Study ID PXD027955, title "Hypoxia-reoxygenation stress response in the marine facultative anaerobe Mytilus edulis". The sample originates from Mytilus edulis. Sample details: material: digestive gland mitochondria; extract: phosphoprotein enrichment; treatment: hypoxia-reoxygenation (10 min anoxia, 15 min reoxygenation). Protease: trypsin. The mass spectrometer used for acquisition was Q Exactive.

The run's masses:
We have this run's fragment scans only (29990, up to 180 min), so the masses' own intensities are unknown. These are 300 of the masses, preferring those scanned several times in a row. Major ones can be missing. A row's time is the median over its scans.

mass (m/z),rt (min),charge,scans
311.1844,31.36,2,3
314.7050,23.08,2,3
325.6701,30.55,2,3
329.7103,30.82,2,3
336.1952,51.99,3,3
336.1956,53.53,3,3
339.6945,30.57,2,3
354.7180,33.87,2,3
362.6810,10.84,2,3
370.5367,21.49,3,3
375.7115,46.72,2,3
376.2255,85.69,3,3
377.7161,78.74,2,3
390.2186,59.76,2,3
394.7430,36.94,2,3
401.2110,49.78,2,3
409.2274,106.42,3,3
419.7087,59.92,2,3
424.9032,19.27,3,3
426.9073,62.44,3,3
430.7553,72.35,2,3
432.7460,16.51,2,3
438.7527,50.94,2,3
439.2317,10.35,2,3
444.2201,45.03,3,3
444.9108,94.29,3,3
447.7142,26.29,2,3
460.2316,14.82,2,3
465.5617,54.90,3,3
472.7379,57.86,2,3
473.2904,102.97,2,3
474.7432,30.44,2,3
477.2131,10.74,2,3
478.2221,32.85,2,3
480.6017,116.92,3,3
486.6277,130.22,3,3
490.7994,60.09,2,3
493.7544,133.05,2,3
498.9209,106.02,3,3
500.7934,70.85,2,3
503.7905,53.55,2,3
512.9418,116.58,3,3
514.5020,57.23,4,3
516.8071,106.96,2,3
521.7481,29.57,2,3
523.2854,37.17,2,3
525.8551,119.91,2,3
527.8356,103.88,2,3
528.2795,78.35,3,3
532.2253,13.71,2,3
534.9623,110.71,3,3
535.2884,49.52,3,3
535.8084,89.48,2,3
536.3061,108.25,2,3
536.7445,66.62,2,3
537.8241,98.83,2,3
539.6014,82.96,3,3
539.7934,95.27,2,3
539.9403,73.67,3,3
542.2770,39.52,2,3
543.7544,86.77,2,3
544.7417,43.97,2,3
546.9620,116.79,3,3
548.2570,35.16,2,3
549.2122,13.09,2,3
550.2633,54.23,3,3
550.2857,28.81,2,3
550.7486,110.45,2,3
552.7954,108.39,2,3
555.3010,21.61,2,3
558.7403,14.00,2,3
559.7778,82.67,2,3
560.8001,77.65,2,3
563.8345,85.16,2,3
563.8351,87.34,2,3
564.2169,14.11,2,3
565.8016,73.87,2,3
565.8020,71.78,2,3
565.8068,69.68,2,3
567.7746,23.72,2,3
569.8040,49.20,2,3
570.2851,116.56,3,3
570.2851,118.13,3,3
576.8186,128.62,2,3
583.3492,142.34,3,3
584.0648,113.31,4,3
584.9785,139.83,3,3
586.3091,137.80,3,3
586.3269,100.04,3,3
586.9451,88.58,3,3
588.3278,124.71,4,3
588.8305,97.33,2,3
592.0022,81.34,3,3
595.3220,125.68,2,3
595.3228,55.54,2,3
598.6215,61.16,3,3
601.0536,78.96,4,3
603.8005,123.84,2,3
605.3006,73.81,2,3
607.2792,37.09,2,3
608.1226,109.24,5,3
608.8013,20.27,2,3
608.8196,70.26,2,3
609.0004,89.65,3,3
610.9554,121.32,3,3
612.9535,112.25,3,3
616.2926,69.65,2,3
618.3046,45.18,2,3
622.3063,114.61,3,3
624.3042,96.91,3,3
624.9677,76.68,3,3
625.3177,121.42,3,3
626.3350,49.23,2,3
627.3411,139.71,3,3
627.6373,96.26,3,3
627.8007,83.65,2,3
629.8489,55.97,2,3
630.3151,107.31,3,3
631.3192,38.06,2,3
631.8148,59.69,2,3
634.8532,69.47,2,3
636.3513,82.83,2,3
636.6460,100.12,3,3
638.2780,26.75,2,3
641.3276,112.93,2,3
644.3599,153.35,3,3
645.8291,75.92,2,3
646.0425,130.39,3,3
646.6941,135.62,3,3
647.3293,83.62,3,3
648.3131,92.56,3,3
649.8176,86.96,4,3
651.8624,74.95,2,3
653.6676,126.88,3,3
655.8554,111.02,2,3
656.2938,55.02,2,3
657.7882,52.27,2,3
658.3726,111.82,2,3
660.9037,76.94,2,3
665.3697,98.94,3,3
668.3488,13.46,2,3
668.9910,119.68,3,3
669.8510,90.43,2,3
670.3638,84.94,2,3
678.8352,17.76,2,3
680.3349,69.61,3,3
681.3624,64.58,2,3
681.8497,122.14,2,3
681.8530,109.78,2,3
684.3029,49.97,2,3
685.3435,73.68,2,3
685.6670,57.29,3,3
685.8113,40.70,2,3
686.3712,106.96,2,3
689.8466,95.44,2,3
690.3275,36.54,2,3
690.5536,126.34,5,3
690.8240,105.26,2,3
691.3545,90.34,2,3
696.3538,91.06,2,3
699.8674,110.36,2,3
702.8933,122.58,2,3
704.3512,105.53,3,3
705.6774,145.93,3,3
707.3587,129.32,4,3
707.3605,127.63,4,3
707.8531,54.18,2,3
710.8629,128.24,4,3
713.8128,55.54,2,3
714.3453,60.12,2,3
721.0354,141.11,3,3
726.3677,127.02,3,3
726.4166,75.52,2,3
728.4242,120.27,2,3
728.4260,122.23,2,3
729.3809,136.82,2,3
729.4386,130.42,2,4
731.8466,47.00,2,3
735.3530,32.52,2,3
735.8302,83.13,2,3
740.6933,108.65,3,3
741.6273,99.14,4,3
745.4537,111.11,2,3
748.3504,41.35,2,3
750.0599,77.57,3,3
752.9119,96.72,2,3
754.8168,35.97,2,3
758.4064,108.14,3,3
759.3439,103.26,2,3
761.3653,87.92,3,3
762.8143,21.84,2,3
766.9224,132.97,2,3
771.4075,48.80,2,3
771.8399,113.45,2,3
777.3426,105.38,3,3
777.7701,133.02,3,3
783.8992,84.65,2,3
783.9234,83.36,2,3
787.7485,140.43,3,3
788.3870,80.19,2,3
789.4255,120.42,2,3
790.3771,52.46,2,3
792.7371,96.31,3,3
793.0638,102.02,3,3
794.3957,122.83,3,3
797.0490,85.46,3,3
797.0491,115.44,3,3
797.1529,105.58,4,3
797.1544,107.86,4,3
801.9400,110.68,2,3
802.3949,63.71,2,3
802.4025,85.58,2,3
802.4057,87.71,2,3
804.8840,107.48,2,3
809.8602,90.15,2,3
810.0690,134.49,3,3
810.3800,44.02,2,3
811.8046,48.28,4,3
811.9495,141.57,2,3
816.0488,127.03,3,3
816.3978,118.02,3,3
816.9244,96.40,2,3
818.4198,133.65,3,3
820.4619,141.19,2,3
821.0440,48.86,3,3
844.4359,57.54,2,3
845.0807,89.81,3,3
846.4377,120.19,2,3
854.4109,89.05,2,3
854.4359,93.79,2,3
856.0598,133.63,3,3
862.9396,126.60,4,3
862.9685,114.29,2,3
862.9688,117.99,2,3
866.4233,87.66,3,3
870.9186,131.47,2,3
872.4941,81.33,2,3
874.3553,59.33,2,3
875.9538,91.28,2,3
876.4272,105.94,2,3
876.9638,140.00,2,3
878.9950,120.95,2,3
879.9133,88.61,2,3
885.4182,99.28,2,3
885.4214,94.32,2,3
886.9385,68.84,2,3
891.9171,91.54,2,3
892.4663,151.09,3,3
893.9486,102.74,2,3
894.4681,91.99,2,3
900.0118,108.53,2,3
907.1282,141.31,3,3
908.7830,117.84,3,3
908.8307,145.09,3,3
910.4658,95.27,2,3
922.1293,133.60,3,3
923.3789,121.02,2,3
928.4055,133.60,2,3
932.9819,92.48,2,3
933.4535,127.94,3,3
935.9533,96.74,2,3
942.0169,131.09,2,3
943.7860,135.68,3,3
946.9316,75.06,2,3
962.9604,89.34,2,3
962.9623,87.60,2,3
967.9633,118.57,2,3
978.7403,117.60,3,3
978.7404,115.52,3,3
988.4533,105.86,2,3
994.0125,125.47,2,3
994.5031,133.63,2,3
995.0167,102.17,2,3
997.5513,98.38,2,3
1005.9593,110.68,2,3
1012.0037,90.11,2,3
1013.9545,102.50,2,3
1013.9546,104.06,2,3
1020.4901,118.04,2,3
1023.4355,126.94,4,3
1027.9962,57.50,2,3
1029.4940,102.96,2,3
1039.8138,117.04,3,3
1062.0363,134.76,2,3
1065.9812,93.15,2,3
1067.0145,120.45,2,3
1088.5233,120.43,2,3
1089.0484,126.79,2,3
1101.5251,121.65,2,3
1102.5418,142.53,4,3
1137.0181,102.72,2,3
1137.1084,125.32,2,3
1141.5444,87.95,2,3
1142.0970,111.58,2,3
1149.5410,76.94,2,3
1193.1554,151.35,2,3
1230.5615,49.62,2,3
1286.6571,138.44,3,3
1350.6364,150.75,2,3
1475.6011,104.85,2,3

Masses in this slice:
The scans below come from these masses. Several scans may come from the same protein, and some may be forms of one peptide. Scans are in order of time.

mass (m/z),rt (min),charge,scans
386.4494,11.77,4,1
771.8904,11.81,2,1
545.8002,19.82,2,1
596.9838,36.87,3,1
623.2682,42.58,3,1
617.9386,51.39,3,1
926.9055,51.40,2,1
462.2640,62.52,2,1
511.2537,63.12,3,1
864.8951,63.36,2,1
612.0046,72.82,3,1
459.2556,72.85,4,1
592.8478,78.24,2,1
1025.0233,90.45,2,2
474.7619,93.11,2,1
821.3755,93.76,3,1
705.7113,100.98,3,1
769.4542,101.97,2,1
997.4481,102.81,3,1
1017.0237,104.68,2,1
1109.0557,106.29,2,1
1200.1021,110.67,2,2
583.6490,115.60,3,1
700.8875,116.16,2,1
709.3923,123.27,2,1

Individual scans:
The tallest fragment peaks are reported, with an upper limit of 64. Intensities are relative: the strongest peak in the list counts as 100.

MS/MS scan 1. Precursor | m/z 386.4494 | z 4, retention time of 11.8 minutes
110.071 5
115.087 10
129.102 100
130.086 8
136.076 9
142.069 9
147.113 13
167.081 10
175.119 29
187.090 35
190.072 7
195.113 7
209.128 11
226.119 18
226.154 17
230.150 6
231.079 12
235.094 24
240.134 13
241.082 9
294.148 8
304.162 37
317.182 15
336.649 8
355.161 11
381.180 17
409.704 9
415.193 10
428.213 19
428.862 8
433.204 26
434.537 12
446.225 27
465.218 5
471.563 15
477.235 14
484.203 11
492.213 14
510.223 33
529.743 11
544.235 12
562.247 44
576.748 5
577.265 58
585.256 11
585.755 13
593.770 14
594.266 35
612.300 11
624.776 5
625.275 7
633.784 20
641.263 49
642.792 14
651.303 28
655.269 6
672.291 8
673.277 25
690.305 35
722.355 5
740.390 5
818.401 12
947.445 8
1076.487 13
Call: LKPQEEKQEEER [confident]
Explained peaks:
m/z 175.119: y1
m/z 304.162: y2
m/z 336.649: y5-H2O^2+
m/z 355.161: internal-PQE
m/z 409.704: y6^2+
m/z 415.193: y3-H2O
m/z 433.204: y3
m/z 434.537: y10^3+
m/z 465.218: y7-H2O^2+
m/z 477.235: y11^3+
m/z 484.203: internal-PQEE
m/z 529.743: y8-H2O^2+
m/z 544.235: y4-H2O
m/z 562.247: y4
m/z 593.770: y9-H2O^2+
m/z 594.266: y9-NH3^2+
m/z 612.300: internal-PQEEK
m/z 642.792: y10-NH3^2+
m/z 651.303: y10^2+
m/z 672.291: y5-H2O
m/z 673.277: y5-NH3
m/z 690.305: y5
m/z 818.401: y6
m/z 947.445: y7
m/z 1076.487: y8

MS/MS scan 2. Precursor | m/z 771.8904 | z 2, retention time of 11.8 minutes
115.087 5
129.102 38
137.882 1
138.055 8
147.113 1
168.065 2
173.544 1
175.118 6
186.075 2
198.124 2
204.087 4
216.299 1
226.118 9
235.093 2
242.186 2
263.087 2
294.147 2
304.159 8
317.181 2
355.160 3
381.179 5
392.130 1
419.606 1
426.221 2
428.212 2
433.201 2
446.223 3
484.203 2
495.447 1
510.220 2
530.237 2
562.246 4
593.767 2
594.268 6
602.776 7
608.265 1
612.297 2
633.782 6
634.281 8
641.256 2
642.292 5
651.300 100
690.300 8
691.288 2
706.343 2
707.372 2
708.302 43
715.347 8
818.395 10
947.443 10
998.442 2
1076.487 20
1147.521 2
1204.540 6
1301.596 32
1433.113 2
Same neutral mass as scan 1, at another charge and at about the same time. Recurring here: that scan's y2, y3, y4, y5, y6, y7, y8 and y10^2+.
Call: LKPQEEKQEEER [confident]
Explained peaks:
m/z 175.118: y1
m/z 198.124: internal-PQ-CO
m/z 226.118: internal-PQ
m/z 242.186: b2
m/z 304.159: y2
m/z 355.160: internal-PQE
m/z 433.201: y3
m/z 484.203: internal-PQEE
m/z 530.237: y8-NH3^2+
m/z 562.246: y4
m/z 593.767: y9-H2O^2+
m/z 594.268: y9-NH3^2+
m/z 602.776: y9^2+
m/z 612.297: internal-PQEEK
m/z 642.292: y10-H2O^2+
m/z 651.300: y10^2+
m/z 690.300: y5
m/z 706.343: y11-H2O^2+
m/z 707.372: b6-H2O
m/z 715.347: y11^2+
m/z 818.395: y6
m/z 947.443: y7
m/z 1076.487: y8
m/z 1204.540: y9
m/z 1301.596: y10

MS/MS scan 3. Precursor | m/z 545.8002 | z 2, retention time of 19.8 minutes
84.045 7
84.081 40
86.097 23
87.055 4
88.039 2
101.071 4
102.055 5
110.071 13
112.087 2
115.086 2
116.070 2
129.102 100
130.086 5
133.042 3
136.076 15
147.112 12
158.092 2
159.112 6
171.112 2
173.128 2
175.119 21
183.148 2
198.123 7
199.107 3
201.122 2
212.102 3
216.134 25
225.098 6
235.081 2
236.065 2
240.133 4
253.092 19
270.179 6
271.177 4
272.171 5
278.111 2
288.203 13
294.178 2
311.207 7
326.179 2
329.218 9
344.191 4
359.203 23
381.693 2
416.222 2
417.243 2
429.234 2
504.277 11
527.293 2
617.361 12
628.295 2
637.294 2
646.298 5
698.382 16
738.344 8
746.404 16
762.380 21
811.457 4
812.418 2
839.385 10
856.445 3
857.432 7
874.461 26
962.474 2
Call: SKQEISEIR at M+1 [confident]
Explained peaks:
m/z 84.045: Imm-E-H2O
m/z 84.081: Imm-K-NH3
m/z 86.097: Imm-L/I
m/z 101.071: Imm-Q
m/z 102.055: Imm-E
m/z 112.087: Imm-R-NH3
m/z 158.092: y1-NH3
m/z 175.119: y1
m/z 198.123: b2-H2O
m/z 199.107: b2-NH3
m/z 216.134: b2
m/z 271.177: y2-NH3
m/z 288.203: y2
m/z 326.179: b3-H2O
m/z 344.191: b3
m/z 417.243: y3
m/z 504.277: y4
m/z 617.361: y5
m/z 746.404: y6
m/z 856.445: y7-H2O
m/z 857.432: y7-NH3
m/z 874.461: y7

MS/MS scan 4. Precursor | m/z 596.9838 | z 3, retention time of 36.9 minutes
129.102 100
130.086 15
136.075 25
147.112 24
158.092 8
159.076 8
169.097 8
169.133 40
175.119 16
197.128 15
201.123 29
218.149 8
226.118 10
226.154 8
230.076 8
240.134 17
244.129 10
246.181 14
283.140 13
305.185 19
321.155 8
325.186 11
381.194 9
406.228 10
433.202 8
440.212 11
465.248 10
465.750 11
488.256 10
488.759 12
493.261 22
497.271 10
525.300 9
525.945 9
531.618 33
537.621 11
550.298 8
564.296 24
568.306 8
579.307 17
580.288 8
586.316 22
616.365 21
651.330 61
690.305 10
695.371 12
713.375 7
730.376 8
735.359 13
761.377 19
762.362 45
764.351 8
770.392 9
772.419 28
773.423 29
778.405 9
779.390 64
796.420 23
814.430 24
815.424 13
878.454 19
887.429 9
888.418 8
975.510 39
Call: none found

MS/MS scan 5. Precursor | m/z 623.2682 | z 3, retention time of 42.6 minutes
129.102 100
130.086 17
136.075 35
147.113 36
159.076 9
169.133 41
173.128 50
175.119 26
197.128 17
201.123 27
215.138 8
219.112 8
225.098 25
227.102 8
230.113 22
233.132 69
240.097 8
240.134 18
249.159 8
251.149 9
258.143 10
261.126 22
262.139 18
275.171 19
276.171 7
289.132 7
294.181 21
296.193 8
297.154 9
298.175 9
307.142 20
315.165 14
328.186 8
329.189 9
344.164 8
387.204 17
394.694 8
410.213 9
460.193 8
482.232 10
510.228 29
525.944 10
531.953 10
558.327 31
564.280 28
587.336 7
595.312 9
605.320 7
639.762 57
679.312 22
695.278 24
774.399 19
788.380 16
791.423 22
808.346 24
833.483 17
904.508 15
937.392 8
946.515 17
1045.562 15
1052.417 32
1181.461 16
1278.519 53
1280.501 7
Call: M[+15.9949]ITVEPEDEEDEKC[+57.0215]K [confident]
Explained peaks:
m/z 129.102: y1-H2O
m/z 130.086: y1-NH3
m/z 147.113: y1
m/z 197.128: b2-CH4SO
m/z 233.132: a2
m/z 261.126: b2
m/z 289.132: y2-H2O
m/z 298.175: b3-CH4SO
m/z 307.142: y2
m/z 344.164: b3-H2O
m/z 460.193: y7-H2O^2+
m/z 564.280: y4
m/z 639.762: y10^2+
m/z 679.312: y5
m/z 695.278: y11-H2O^2+
m/z 808.346: y6
m/z 937.392: y7
m/z 1052.417: y8
m/z 1181.461: y9
m/z 1278.519: y10

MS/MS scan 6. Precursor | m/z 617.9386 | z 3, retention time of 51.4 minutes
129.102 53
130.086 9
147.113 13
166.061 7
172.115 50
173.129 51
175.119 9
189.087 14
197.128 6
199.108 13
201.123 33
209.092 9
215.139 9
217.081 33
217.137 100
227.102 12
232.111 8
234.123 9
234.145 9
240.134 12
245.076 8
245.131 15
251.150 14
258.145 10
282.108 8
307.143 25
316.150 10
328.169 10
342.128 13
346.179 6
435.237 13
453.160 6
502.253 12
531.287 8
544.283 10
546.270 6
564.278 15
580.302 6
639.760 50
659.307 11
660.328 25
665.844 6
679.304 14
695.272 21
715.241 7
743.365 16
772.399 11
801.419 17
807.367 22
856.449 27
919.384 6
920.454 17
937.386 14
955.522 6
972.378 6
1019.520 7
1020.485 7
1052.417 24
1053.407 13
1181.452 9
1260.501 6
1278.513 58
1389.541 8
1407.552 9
Relative to scan 5, this peptide measures about 15.99 Da lighter. Shared peaks include that scan's y2, y4, y5, y7, y8, y9, y10 and y10^2+. Shifted by that mass: scan 5's b2 to 245.131.
Call: MITVEPEDEEDEKC[+57.0215]K [confident]
Explained peaks:
m/z 129.102: y1-H2O
m/z 130.086: y1-NH3
m/z 147.113: y1
m/z 173.129: internal-TV-CO
m/z 197.128: internal-IT-H2O
m/z 199.108: internal-EP-CO
m/z 201.123: internal-TV
m/z 209.092: internal-EP-H2O
m/z 215.139: internal-IT
m/z 217.081: internal-ED-CO
m/z 217.137: a2
m/z 227.102: internal-EP
m/z 240.134: internal-EK-H2O
m/z 245.076: internal-ED
m/z 245.131: b2
m/z 258.145: internal-EK
m/z 307.143: y2
m/z 328.169: b3-H2O
m/z 342.128: internal-PED
m/z 346.179: b3
m/z 435.237: y3
m/z 546.270: y4-H2O
m/z 564.278: y4
m/z 639.760: y10^2+
m/z 679.304: y5
m/z 695.272: y11-H2O^2+
m/z 715.241: internal-PEDEED
m/z 919.384: y7-H2O
m/z 937.386: y7
m/z 1052.417: y8
m/z 1181.452: y9
m/z 1260.501: y10-H2O
m/z 1278.513: y10
m/z 1389.541: y11-H2O
m/z 1407.552: y11

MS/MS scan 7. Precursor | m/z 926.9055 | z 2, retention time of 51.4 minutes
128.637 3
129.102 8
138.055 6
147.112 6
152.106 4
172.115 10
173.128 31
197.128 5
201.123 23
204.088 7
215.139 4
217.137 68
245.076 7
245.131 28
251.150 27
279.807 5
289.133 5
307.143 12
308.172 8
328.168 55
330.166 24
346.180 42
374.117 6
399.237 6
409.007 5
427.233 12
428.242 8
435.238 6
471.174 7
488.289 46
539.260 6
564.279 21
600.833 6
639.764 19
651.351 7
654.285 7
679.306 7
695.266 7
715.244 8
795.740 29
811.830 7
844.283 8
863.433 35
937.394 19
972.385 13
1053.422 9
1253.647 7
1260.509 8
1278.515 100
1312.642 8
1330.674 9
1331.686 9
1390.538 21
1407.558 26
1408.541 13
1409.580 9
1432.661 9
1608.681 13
Call: MITVEPEDEEDEKC[+57.0215]K at M+1 [confident]
Explained peaks:
m/z 129.102: y1-H2O
m/z 147.112: y1
m/z 173.128: internal-TV-CO
m/z 197.128: internal-IT-H2O
m/z 201.123: internal-TV
m/z 215.139: internal-IT
m/z 217.137: a2
m/z 245.076: internal-ED
m/z 245.131: b2
m/z 289.133: y2-H2O
m/z 307.143: y2
m/z 328.168: b3-H2O
m/z 330.166: internal-TVE
m/z 346.180: b3
m/z 374.117: internal-EDE
m/z 427.233: b4-H2O
m/z 435.238: y3
m/z 471.174: internal-EPED
m/z 564.279: y4
m/z 639.764: y10^2+
m/z 679.306: y5
m/z 715.244: internal-PEDEED
m/z 937.394: y7
m/z 1260.509: y10-H2O
m/z 1278.515: y10
m/z 1390.538: y11-NH3
m/z 1407.558: y11

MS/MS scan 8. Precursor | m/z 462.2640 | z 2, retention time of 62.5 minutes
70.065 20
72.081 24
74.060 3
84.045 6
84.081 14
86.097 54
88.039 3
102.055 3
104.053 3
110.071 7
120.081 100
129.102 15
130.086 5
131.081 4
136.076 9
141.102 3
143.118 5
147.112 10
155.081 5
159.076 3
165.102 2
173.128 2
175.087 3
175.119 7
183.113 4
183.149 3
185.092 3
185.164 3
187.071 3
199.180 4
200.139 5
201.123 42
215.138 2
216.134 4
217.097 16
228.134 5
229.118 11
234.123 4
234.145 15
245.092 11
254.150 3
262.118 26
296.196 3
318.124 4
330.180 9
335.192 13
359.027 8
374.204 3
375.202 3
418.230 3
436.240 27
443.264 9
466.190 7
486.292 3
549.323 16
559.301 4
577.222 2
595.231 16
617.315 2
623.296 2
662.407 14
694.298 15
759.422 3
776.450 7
Call: FNLITTSK [confident]
Explained peaks:
m/z 74.060: Imm-T
m/z 84.081: Imm-K-NH3
m/z 86.097: Imm-L/I
m/z 120.081: Imm-F
m/z 129.102: y1-H2O
m/z 130.086: y1-NH3
m/z 147.112: y1
m/z 200.139: internal-NL-CO
m/z 215.138: internal-IT
m/z 216.134: y2-H2O
m/z 228.134: internal-NL
m/z 234.123: a2
m/z 234.145: y2
m/z 245.092: b2-NH3
m/z 262.118: b2
m/z 335.192: y3
m/z 375.202: b3
m/z 418.230: y4-H2O
m/z 436.240: y4
m/z 549.323: y5
m/z 662.407: y6
m/z 759.422: y7-NH3
m/z 776.450: y7

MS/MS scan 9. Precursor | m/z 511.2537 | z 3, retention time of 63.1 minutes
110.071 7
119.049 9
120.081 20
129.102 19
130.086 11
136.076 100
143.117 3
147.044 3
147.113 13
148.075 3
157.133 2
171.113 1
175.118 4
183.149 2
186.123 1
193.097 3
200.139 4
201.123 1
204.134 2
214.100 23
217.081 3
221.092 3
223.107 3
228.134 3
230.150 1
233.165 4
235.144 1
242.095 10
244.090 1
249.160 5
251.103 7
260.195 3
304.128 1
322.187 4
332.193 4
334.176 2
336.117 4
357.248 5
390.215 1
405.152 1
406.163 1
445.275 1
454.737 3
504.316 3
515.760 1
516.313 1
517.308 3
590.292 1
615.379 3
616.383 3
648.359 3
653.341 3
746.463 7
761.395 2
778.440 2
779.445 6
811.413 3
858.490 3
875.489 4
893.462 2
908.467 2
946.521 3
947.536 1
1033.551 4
Call: YGDYSAEGGKFPIK [confident]
Explained peaks:
m/z 120.081: Imm-F
m/z 129.102: y1-H2O
m/z 130.086: y1-NH3
m/z 136.076: Imm-Y
m/z 147.113: y1
m/z 186.123: internal-GK
m/z 193.097: a2
m/z 221.092: b2
m/z 223.107: internal-YS-CO
m/z 244.090: internal-EGG
m/z 251.103: internal-YS
m/z 260.195: y2
m/z 336.117: b3
m/z 357.248: y3
m/z 504.316: y4
m/z 590.292: y11-NH3^2+
m/z 615.379: y5-NH3
m/z 746.463: y7
m/z 875.489: y8
m/z 946.521: y9
m/z 1033.551: y10

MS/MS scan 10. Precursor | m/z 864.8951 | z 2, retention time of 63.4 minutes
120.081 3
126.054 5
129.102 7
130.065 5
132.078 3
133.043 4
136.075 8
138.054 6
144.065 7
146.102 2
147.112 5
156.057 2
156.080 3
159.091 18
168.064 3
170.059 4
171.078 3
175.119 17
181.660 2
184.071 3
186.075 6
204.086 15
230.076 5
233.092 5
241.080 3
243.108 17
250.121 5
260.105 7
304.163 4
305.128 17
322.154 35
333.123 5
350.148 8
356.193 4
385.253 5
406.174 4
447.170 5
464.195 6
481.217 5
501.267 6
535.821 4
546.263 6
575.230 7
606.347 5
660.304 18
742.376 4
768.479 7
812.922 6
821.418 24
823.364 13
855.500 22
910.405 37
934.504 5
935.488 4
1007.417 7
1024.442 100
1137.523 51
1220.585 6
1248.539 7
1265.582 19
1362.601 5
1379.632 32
Call: WYNQINSYNNQER [fairly confident]
Explained peaks:
m/z 136.075: Imm-Y
m/z 159.091: Imm-W
m/z 175.119: y1
m/z 243.108: internal-NQ
m/z 304.163: y2
m/z 322.154: a2
m/z 350.148: b2
m/z 356.193: internal-NQI
m/z 406.174: internal-YNQ
m/z 447.170: b3-NH3
m/z 464.195: b3
m/z 546.263: y4
m/z 575.230: b4-NH3
m/z 660.304: y5
m/z 823.364: y6
m/z 910.405: y7
m/z 1007.417: y8-NH3
m/z 1024.442: y8
m/z 1137.523: y9
m/z 1248.539: y10-NH3
m/z 1265.582: y10
m/z 1362.601: y11-NH3
m/z 1379.632: y11

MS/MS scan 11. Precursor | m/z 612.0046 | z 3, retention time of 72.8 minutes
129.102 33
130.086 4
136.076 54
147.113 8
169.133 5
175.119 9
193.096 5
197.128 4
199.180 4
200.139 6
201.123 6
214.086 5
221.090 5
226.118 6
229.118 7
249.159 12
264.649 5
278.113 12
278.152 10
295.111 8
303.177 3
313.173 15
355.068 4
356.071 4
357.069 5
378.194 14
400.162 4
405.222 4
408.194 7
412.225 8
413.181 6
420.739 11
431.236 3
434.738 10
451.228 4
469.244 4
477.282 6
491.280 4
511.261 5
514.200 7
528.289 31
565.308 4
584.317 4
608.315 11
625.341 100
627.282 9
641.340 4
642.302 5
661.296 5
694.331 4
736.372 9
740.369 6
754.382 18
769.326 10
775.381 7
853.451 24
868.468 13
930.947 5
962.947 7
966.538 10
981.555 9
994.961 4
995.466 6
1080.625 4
Call: LKDFHNLLVEPPQQR [confident]
Explained peaks:
m/z 175.119: y1
m/z 201.123: internal-VE-CO
m/z 226.118: internal-PQ
m/z 229.118: internal-VE
m/z 264.649: y4^2+
m/z 303.177: y2
m/z 313.173: y5^2+
m/z 378.194: b6^2+
m/z 400.162: internal-DFH
m/z 431.236: y3
m/z 434.738: b7^2+
m/z 451.228: internal-PPQQ
m/z 491.280: b8^2+
m/z 511.261: y4-NH3
m/z 514.200: internal-DFHN
m/z 528.289: y4
m/z 608.315: y5-NH3
m/z 625.341: y5
m/z 641.340: b5
m/z 736.372: y6-H2O
m/z 754.382: y6
m/z 853.451: y7
m/z 868.468: b7
m/z 966.538: y8
m/z 981.555: b8
m/z 1080.625: b9

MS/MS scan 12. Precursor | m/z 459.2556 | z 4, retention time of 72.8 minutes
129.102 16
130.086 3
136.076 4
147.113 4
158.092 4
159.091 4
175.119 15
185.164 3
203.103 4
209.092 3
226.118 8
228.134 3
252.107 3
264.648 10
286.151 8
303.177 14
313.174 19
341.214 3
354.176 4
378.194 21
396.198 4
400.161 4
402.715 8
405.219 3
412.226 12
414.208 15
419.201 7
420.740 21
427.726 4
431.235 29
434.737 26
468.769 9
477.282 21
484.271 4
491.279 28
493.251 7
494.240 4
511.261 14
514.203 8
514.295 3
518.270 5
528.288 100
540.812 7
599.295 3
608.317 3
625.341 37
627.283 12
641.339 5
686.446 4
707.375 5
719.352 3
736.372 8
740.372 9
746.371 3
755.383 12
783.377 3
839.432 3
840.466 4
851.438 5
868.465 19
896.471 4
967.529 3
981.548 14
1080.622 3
Same neutral mass as scan 11, in a different charge state and at about the same time. Recurring here: scan 11's b9, y1, y2, y3, y4, y4^2+, y5 and y5^2+.
Call: LKDFHNLLVEPPQQR [confident]
Explained peaks:
m/z 158.092: y1-NH3
m/z 175.119: y1
m/z 226.118: internal-PQ
m/z 228.134: internal-NL
m/z 252.107: internal-HN
m/z 264.648: y4^2+
m/z 286.151: y2-NH3
m/z 303.177: y2
m/z 313.174: y5^2+
m/z 354.176: internal-PQQ
m/z 378.194: b6^2+
m/z 400.161: internal-DFH
m/z 414.208: y3-NH3
m/z 431.235: y3
m/z 434.737: b7^2+
m/z 491.279: b8^2+
m/z 511.261: y4-NH3
m/z 514.203: internal-DFHN
m/z 528.288: y4
m/z 540.812: b9^2+
m/z 608.317: y5-NH3
m/z 625.341: y5
m/z 641.339: b5
m/z 736.372: y6-H2O
m/z 755.383: b6
m/z 840.466: a7
m/z 851.438: b7-NH3
m/z 868.465: b7
m/z 981.548: b8
m/z 1080.622: b9

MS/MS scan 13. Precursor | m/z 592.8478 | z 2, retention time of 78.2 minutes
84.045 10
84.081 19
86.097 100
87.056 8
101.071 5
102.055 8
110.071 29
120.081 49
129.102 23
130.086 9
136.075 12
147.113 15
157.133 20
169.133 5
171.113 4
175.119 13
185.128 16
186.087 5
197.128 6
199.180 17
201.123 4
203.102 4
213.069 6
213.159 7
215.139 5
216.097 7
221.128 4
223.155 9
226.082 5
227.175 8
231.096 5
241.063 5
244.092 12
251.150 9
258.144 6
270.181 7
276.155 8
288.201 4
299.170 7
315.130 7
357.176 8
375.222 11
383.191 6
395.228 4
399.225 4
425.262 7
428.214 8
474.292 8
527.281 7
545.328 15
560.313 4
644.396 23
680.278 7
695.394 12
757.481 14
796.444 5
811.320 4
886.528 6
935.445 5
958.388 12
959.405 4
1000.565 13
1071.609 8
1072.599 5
Call: IANEIVAVVEK [confident]
Explained peaks:
m/z 84.045: Imm-E-H2O
m/z 84.081: Imm-K-NH3
m/z 86.097: Imm-L/I
m/z 87.056: Imm-N
m/z 102.055: Imm-E
m/z 129.102: y1-H2O
m/z 130.086: y1-NH3
m/z 147.113: y1
m/z 157.133: a2
m/z 171.113: internal-VA
m/z 185.128: b2
m/z 186.087: internal-AN
m/z 213.159: internal-IV
m/z 216.097: internal-NE-CO
m/z 226.082: internal-NE-H2O
m/z 244.092: internal-NE
m/z 258.144: y2-H2O
m/z 270.181: internal-VAV
m/z 276.155: y2
m/z 299.170: b3
m/z 315.130: internal-ANE
m/z 357.176: internal-NEI
m/z 375.222: y3
m/z 399.225: internal-AVVE
m/z 428.214: b4
m/z 474.292: y4
m/z 545.328: y5
m/z 644.396: y6
m/z 757.481: y7
m/z 886.528: y8
m/z 1000.565: y9
m/z 1071.609: y10

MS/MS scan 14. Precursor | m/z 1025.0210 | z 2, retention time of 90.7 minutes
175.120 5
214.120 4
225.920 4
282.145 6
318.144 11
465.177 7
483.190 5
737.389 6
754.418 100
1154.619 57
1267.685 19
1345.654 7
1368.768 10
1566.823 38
Call: FTSM[+15.9949]PTTIGTLEPPLGNTR [fairly confident]
Explained peaks:
m/z 175.120: y1
m/z 318.144: b3-H2O
m/z 465.177: b4-H2O
m/z 483.190: b4
m/z 737.389: y7-NH3
m/z 754.418: y7
m/z 1154.619: y11
m/z 1267.685: y12
m/z 1368.768: y13
m/z 1566.823: y15

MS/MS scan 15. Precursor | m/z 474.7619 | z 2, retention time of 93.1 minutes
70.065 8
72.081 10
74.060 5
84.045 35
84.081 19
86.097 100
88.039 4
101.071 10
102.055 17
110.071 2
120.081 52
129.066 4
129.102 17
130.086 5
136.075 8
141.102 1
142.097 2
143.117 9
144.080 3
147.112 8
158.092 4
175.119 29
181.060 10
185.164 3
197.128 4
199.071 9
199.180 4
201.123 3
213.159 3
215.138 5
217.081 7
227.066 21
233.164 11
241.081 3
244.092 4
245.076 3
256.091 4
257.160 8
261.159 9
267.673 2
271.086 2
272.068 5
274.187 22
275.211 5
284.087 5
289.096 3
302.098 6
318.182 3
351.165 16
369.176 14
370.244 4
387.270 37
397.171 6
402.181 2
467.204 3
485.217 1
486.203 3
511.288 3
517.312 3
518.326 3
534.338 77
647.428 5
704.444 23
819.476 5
Call: EDGLFLVR [confident]
Explained peaks:
m/z 72.081: Imm-V
m/z 84.045: Imm-E-H2O
m/z 86.097: Imm-L/I
m/z 88.039: Imm-D
m/z 102.055: a1
m/z 120.081: Imm-F
m/z 158.092: y1-NH3
m/z 175.119: y1
m/z 185.164: internal-LV-CO
m/z 213.159: internal-LV
m/z 217.081: a2
m/z 227.066: b2-H2O
m/z 233.164: internal-LF-CO
m/z 245.076: b2
m/z 257.160: y2-NH3
m/z 261.159: internal-LF
m/z 267.673: y4^2+
m/z 274.187: y2
m/z 284.087: b3-H2O
m/z 302.098: b3
m/z 318.182: internal-GLF
m/z 370.244: y3-NH3
m/z 387.270: y3
m/z 397.171: b4-H2O
m/z 517.312: y4-NH3
m/z 534.338: y4
m/z 647.428: y5
m/z 704.444: y6
m/z 819.476: y7

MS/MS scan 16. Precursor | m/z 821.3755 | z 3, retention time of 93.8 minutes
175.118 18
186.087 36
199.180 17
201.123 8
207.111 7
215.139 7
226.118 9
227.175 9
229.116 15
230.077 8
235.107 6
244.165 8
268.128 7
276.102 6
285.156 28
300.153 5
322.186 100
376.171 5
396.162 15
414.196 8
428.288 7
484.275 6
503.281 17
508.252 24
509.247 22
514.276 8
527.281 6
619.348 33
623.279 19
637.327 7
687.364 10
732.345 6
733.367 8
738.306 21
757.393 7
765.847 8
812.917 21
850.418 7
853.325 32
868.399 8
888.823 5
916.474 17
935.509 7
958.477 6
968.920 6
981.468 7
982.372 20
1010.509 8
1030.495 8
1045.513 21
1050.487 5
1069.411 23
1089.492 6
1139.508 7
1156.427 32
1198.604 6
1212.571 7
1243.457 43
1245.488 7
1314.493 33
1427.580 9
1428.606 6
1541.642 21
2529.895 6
Call: NAVELISGHNLASSSEDDDADFR [confident]
Explained peaks:
m/z 175.118: y1
m/z 186.087: b2
m/z 199.180: internal-LI-CO
m/z 201.123: internal-IS
m/z 227.175: internal-LI
m/z 229.116: internal-VE
m/z 268.128: b3-NH3
m/z 285.156: b3
m/z 300.153: internal-AVE
m/z 322.186: y2
m/z 396.162: internal-SGHN
m/z 414.196: b4
m/z 508.252: y4
m/z 527.281: b5
m/z 623.279: y5
m/z 738.306: y6
m/z 853.325: y7
m/z 968.920: b19-H2O^2+
m/z 982.372: y8
m/z 1069.411: y9
m/z 1089.492: y20^2+
m/z 1156.427: y10
m/z 1243.457: y11
m/z 1314.493: y12
m/z 1427.580: y13
m/z 1541.642: y14

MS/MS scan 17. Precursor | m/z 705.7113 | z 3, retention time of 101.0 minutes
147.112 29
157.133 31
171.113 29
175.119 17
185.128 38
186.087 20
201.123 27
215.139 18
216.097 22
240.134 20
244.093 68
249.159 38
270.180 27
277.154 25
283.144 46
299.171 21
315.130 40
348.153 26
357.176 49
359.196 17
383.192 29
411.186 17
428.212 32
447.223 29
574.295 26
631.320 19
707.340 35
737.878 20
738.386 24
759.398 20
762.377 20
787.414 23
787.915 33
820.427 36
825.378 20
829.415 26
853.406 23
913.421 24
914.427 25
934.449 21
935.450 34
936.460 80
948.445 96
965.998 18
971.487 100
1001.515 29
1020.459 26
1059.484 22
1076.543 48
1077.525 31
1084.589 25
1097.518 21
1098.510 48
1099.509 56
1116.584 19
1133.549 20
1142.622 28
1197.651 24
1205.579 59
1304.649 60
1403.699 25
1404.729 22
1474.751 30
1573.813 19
Call: IANEIVAVVEKGENC[+57.0215]ELVK at M+1 [confident]
Explained peaks:
m/z 147.112: y1
m/z 157.133: a2
m/z 185.128: b2
m/z 270.180: internal-VAV
m/z 299.171: b3
m/z 315.130: internal-ANE
m/z 357.176: internal-NEI
m/z 411.186: b4-NH3
m/z 428.212: b4
m/z 631.320: y5-NH3
m/z 737.878: y13^2+
m/z 738.386: y13^2+ 13C
m/z 762.377: y6
m/z 787.414: y14^2+
m/z 787.915: y14^2+ 13C
m/z 948.445: y8
m/z 1076.543: y9
m/z 1205.579: y10
m/z 1304.649: y11
m/z 1403.699: y12
m/z 1474.751: y13
m/z 1573.813: y14

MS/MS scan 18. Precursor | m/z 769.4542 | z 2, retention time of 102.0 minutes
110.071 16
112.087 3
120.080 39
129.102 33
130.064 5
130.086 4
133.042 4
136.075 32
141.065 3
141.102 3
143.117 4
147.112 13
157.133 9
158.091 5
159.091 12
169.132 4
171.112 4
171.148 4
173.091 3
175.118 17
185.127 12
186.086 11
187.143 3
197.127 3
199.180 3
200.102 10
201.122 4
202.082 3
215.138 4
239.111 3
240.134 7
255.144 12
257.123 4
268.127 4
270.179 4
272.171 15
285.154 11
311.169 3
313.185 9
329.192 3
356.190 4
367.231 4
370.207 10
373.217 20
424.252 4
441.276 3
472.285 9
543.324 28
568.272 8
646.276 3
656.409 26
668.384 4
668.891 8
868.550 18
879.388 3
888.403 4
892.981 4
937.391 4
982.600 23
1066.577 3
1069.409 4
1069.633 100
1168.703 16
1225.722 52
Call: LAQGVSNVLLAVTPR [confident]
Explained peaks:
m/z 112.087: Imm-R-NH3
m/z 143.117: internal-AV-CO
m/z 157.133: a2
m/z 158.091: y1-NH3
m/z 171.112: internal-AV
m/z 175.118: y1
m/z 185.127: b2
m/z 186.086: internal-QG
m/z 200.102: internal-AQ
m/z 201.122: internal-VT
m/z 202.082: internal-SN
m/z 255.144: y2-NH3
m/z 257.123: internal-AQG
m/z 272.171: y2
m/z 285.154: internal-QGV
m/z 313.185: b3
m/z 356.190: y3-NH3
m/z 370.207: b4
m/z 373.217: y3
m/z 472.285: y4
m/z 543.324: y5
m/z 656.409: y6
m/z 668.384: y13-H2O^2+
m/z 868.550: y8
m/z 982.600: y9
m/z 1069.633: y10
m/z 1168.703: y11
m/z 1225.722: y12

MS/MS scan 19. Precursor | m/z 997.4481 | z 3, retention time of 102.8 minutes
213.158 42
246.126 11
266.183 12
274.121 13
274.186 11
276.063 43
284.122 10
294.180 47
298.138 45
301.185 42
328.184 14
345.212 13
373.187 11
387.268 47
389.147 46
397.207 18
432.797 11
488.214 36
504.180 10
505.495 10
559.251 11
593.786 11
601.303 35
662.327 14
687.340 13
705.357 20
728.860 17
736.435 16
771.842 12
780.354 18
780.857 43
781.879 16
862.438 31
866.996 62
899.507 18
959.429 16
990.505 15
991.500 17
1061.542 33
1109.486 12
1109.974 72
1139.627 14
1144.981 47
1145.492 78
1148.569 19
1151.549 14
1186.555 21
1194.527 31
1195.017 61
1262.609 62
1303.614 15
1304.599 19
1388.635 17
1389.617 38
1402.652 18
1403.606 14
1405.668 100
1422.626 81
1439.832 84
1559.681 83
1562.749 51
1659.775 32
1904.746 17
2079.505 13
Call: LVDC[+57.0215]LVAGEDEEVHC[+57.0215]NSAQSLC[+57.0215]DIVR at M+2 [fairly confident]
Explained peaks:
m/z 213.158: b2
m/z 274.186: y2
m/z 328.184: b3
m/z 373.187: internal-C[+57.0215]LV
m/z 387.268: y3
m/z 389.147: internal-DC[+57.0215]L
m/z 488.214: b4
m/z 601.303: b5
m/z 662.327: y5
m/z 771.842: y13-NH3^2+
m/z 780.354: y13^2+
m/z 780.857: y13^2+ 13C
m/z 862.438: y7
m/z 990.505: y8
m/z 991.500: y8 13C
m/z 1061.542: y9
m/z 1109.486: y19^2+
m/z 1144.981: y20^2+
m/z 1145.492: y20^2+ 13C
m/z 1148.569: y10
m/z 1194.527: y21^2+
m/z 1262.609: y11
m/z 1422.626: y12
m/z 1559.681: y13

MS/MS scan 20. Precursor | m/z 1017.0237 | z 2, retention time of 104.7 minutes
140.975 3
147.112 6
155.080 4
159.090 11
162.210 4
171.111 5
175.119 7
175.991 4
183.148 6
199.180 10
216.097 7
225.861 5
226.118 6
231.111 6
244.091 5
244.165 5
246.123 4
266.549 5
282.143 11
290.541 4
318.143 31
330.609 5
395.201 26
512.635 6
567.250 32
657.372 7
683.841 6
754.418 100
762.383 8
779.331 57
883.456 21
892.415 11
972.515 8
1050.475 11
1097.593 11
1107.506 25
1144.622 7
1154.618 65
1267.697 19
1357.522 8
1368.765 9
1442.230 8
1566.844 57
Compared with scan 14, this peptide measures about 15.99 Da lighter. Shared peaks include scan 14's y1, y7, y11, y12 and y15.
Call: FTSMPTTIGTLEPPLGNTR [confident]
Explained peaks:
m/z 171.111: internal-IG
m/z 175.119: y1
m/z 216.097: internal-NT
m/z 231.111: b2-H2O
m/z 318.143: b3-H2O
m/z 657.372: y6
m/z 754.418: y7
m/z 883.456: y8
m/z 1097.593: y10
m/z 1154.618: y11
m/z 1267.697: y12
m/z 1566.844: y15

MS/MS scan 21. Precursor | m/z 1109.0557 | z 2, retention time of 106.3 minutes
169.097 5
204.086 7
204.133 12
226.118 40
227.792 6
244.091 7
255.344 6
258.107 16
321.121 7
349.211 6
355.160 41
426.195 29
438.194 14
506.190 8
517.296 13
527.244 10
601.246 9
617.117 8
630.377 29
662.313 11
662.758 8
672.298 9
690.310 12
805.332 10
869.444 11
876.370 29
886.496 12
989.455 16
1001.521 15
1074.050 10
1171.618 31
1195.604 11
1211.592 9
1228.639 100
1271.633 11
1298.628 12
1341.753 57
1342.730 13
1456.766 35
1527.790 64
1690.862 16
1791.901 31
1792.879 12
Call: APQETYADIGGLDQQIQEIK [confident]
Explained peaks:
m/z 169.097: b2
m/z 226.118: internal-PQ
m/z 244.091: internal-DQ
m/z 258.107: internal-QE
m/z 355.160: internal-PQE
m/z 426.195: b4
m/z 517.296: y4
m/z 527.244: b5
m/z 630.377: y5
m/z 662.313: a6
m/z 672.298: b6-H2O
m/z 690.310: b6
m/z 876.370: b8
m/z 886.496: y7
m/z 989.455: b9
m/z 1001.521: y8
m/z 1171.618: y10
m/z 1228.639: y11
m/z 1341.753: y12
m/z 1456.766: y13
m/z 1527.790: y14
m/z 1690.862: y15
m/z 1791.901: y16

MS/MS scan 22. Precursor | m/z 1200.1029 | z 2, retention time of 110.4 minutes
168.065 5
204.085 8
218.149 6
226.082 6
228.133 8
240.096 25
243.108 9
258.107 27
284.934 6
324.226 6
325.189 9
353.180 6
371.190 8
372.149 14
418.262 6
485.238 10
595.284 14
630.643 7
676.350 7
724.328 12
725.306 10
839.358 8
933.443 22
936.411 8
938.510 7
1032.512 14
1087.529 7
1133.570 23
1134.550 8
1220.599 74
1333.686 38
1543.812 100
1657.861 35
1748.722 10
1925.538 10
Call: EQLNQENPLLSTVEQEETVAK [confident]
Explained peaks:
m/z 218.149: y2
m/z 228.133: internal-LN
m/z 240.096: b2-H2O
m/z 243.108: internal-NQ
m/z 258.107: b2
m/z 324.226: internal-PLL
m/z 353.180: b3-H2O
m/z 371.190: b3
m/z 372.149: internal-NQE
m/z 418.262: y4
m/z 485.238: b4
m/z 595.284: b5-H2O
m/z 676.350: y6
m/z 724.328: b6-H2O
m/z 725.306: b6-NH3
m/z 839.358: b7-NH3
m/z 933.443: y8
m/z 936.411: b8-NH3
m/z 1032.512: y9
m/z 1133.570: y10
m/z 1220.599: y11
m/z 1333.686: y12
m/z 1543.812: y14
m/z 1657.861: y15

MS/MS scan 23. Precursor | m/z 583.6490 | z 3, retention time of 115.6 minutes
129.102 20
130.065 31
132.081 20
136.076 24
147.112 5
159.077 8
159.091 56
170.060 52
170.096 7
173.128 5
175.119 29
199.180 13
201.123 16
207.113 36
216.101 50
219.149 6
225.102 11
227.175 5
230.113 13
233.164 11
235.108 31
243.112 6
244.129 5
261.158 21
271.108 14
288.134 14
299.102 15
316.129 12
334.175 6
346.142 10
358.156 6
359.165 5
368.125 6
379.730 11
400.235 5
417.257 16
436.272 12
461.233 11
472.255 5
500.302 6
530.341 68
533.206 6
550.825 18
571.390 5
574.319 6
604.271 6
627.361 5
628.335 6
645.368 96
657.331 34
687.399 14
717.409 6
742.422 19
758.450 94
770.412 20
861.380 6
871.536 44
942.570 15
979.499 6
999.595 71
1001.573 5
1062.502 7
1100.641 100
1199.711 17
Call: WESFVTGALLDINKR [confident]
Explained peaks:
m/z 159.077: internal-TG
m/z 159.091: Imm-W
m/z 173.128: internal-VT-CO
m/z 175.119: y1
m/z 199.180: internal-LL-CO
m/z 201.123: internal-VT
m/z 207.113: internal-SF-CO
m/z 227.175: internal-LL
m/z 230.113: internal-TGA
m/z 235.108: internal-SF
m/z 288.134: a2
m/z 316.129: b2
m/z 334.175: internal-SFV
m/z 379.730: y6^2+
m/z 417.257: y3
m/z 436.272: y7^2+
m/z 500.302: y9^2+
m/z 530.341: y4
m/z 550.825: y10^2+
m/z 627.361: y5-H2O
m/z 628.335: y5-NH3
m/z 645.368: y5
m/z 717.409: y13^2+
m/z 758.450: y6
m/z 871.536: y7
m/z 942.570: y8
m/z 999.595: y9
m/z 1100.641: y10
m/z 1199.711: y11

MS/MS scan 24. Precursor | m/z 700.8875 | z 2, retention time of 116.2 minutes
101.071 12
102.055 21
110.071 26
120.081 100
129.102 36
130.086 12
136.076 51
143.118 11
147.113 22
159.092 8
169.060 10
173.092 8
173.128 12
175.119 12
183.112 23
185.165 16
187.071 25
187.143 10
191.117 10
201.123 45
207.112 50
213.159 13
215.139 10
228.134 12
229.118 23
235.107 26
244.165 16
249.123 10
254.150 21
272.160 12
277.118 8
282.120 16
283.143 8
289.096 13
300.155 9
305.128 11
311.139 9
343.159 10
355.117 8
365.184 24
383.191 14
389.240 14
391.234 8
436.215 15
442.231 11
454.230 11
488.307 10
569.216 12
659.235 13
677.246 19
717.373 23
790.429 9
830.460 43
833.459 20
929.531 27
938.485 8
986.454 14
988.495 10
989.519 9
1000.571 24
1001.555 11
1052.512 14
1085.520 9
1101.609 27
Call: SVSTPVNIDVLEK [leaning]
Explained peaks:
m/z 102.055: Imm-E
m/z 129.102: y1-H2O
m/z 130.086: y1-NH3
m/z 147.113: y1
m/z 389.240: y3
m/z 454.230: b5-H2O
m/z 488.307: y4
m/z 830.460: y7
m/z 929.531: y8

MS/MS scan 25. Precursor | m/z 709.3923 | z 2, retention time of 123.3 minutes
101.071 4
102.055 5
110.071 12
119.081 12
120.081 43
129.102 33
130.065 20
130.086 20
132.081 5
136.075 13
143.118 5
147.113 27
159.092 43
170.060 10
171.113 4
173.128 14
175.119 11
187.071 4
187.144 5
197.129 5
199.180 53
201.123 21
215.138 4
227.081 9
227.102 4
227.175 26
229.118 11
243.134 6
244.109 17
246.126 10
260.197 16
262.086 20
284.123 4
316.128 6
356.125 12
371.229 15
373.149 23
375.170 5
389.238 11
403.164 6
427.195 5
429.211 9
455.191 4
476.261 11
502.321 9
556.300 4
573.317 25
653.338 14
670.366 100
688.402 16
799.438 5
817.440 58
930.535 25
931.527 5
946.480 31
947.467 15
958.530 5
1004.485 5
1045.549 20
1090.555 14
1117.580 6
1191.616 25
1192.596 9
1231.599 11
Call: LLTC[+57.0215]IEWIELK [confident]
Explained peaks:
m/z 102.055: Imm-E
m/z 129.102: y1-H2O
m/z 130.086: y1-NH3
m/z 147.113: y1
m/z 159.092: Imm-W
m/z 199.180: a2
m/z 227.175: b2
m/z 260.197: y2
m/z 371.229: y3-H2O
m/z 375.170: internal-LTC[+57.0215]
m/z 389.238: y3
m/z 403.164: internal-C[+57.0215]IE
m/z 429.211: internal-IEW
m/z 502.321: y4
m/z 688.402: y5
m/z 799.438: y6-H2O
m/z 817.440: y6
m/z 930.535: y7
m/z 1090.555: y8
m/z 1191.616: y9
Probable second peptide in the scan: WGEVEFPPPFGR, charge 2, m/z 709.35; its peaks: y1 175.119, b2 244.109, b3 373.149, y4 476.261, y5 573.317, y6 670.366, y8 946.480, y9 1045.549

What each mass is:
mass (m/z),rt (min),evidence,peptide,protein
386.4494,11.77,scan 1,LKPQEEKQEEER,PSMC1 (A0A8S3R9L3)
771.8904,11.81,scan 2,LKPQEEKQEEER,PSMC1 (A0A8S3R9L3)
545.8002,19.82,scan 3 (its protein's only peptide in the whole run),SKQEISEIR at M+1,WH2 domain-containing protein (A0A8S3TMY7) (rests on one peptide)
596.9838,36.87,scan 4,unlabelled,-
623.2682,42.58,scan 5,M[+15.9949]ITVEPEDEEDEKC[+57.0215]K,Uncharacterized protein (A0A8S3Q444)
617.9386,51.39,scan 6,MITVEPEDEEDEKC[+57.0215]K,Uncharacterized protein (A0A8S3Q444)
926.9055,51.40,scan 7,MITVEPEDEEDEKC[+57.0215]K at M+1,Uncharacterized protein (A0A8S3Q444)
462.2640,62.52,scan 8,FNLITTSK,Uncharacterized protein (A0A8S3Q444)
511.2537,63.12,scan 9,YGDYSAEGGKFPIK,Tyrosine-protein kinase (A0A8S3PZU0)
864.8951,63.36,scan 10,WYNQINSYNNQER,EEF1B (A0A8S3PWJ8)
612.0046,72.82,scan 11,LKDFHNLLVEPPQQR,Uncharacterized protein (A0A8S3Q444)
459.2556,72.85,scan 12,LKDFHNLLVEPPQQR,Uncharacterized protein (A0A8S3Q444)
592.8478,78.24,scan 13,IANEIVAVVEK,Uncharacterized protein (A0A8S3Q444)
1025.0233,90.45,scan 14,FTSM[+15.9949]PTTIGTLEPPLGNTR,Uncharacterized protein (A0A8S3Q444)
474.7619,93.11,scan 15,EDGLFLVR,Tyrosine-protein kinase (A0A8S3PZU0)
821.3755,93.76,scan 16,NAVELISGHNLASSSEDDDADFR,Uncharacterized protein (A0A8S3Q444)
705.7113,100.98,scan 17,IANEIVAVVEKGENC[+57.0215]ELVK at M+1,Uncharacterized protein (A0A8S3Q444)
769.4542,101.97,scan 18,LAQGVSNVLLAVTPR,Uncharacterized protein (A0A8S3Q444)
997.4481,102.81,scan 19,LVDC[+57.0215]LVAGEDEEVHC[+57.0215]NSAQSLC[+57.0215]DIVR at M+2,Uncharacterized protein (A0A8S3Q444)
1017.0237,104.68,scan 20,FTSMPTTIGTLEPPLGNTR,Uncharacterized protein (A0A8S3Q444)
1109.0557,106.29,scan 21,APQETYADIGGLDQQIQEIK,PSMC1 (A0A8S3R9L3)
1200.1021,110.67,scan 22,EQLNQENPLLSTVEQEETVAK,Uncharacterized protein (A0A8S3Q444)
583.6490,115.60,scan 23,WESFVTGALLDINKR,Uncharacterized protein (A0A8S3Q444)
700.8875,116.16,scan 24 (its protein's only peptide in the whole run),SVSTPVNIDVLEK (uncertain),"Reverse transcriptase domain-containing protein (A0A8S3UZ05), if the peptide is right (rests on one peptide)"
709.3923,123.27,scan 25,LLTC[+57.0215]IEWIELK,Uncharacterized protein (A0A8S3Q444)

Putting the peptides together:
- Scans 1, 2 and 21: 2 peptides of PSMC1 (MEDL_19007, A0A8S3R9L3). These scans cover residues 146-157 and 240-259 of its 501 residues.
- Scans 5, 6, 7, 8, 11, 12, 13, 14, 16, 17, 18, 19, 20, 22, 23 and 25: 12 peptides of Uncharacterized protein (MEDL_4328, A0A8S3Q444). These scans cover residues 5-12, 60-74, 134-144, 160-185, 189-209, 257-305, 418-436 and 450-487 of its 612 residues.
- Scans 9 and 15: 2 peptides of Tyrosine-protein kinase (MEDL_5150, A0A8S3PZU0). These scans cover residues 99-106 and 335-348 of its 445 residues.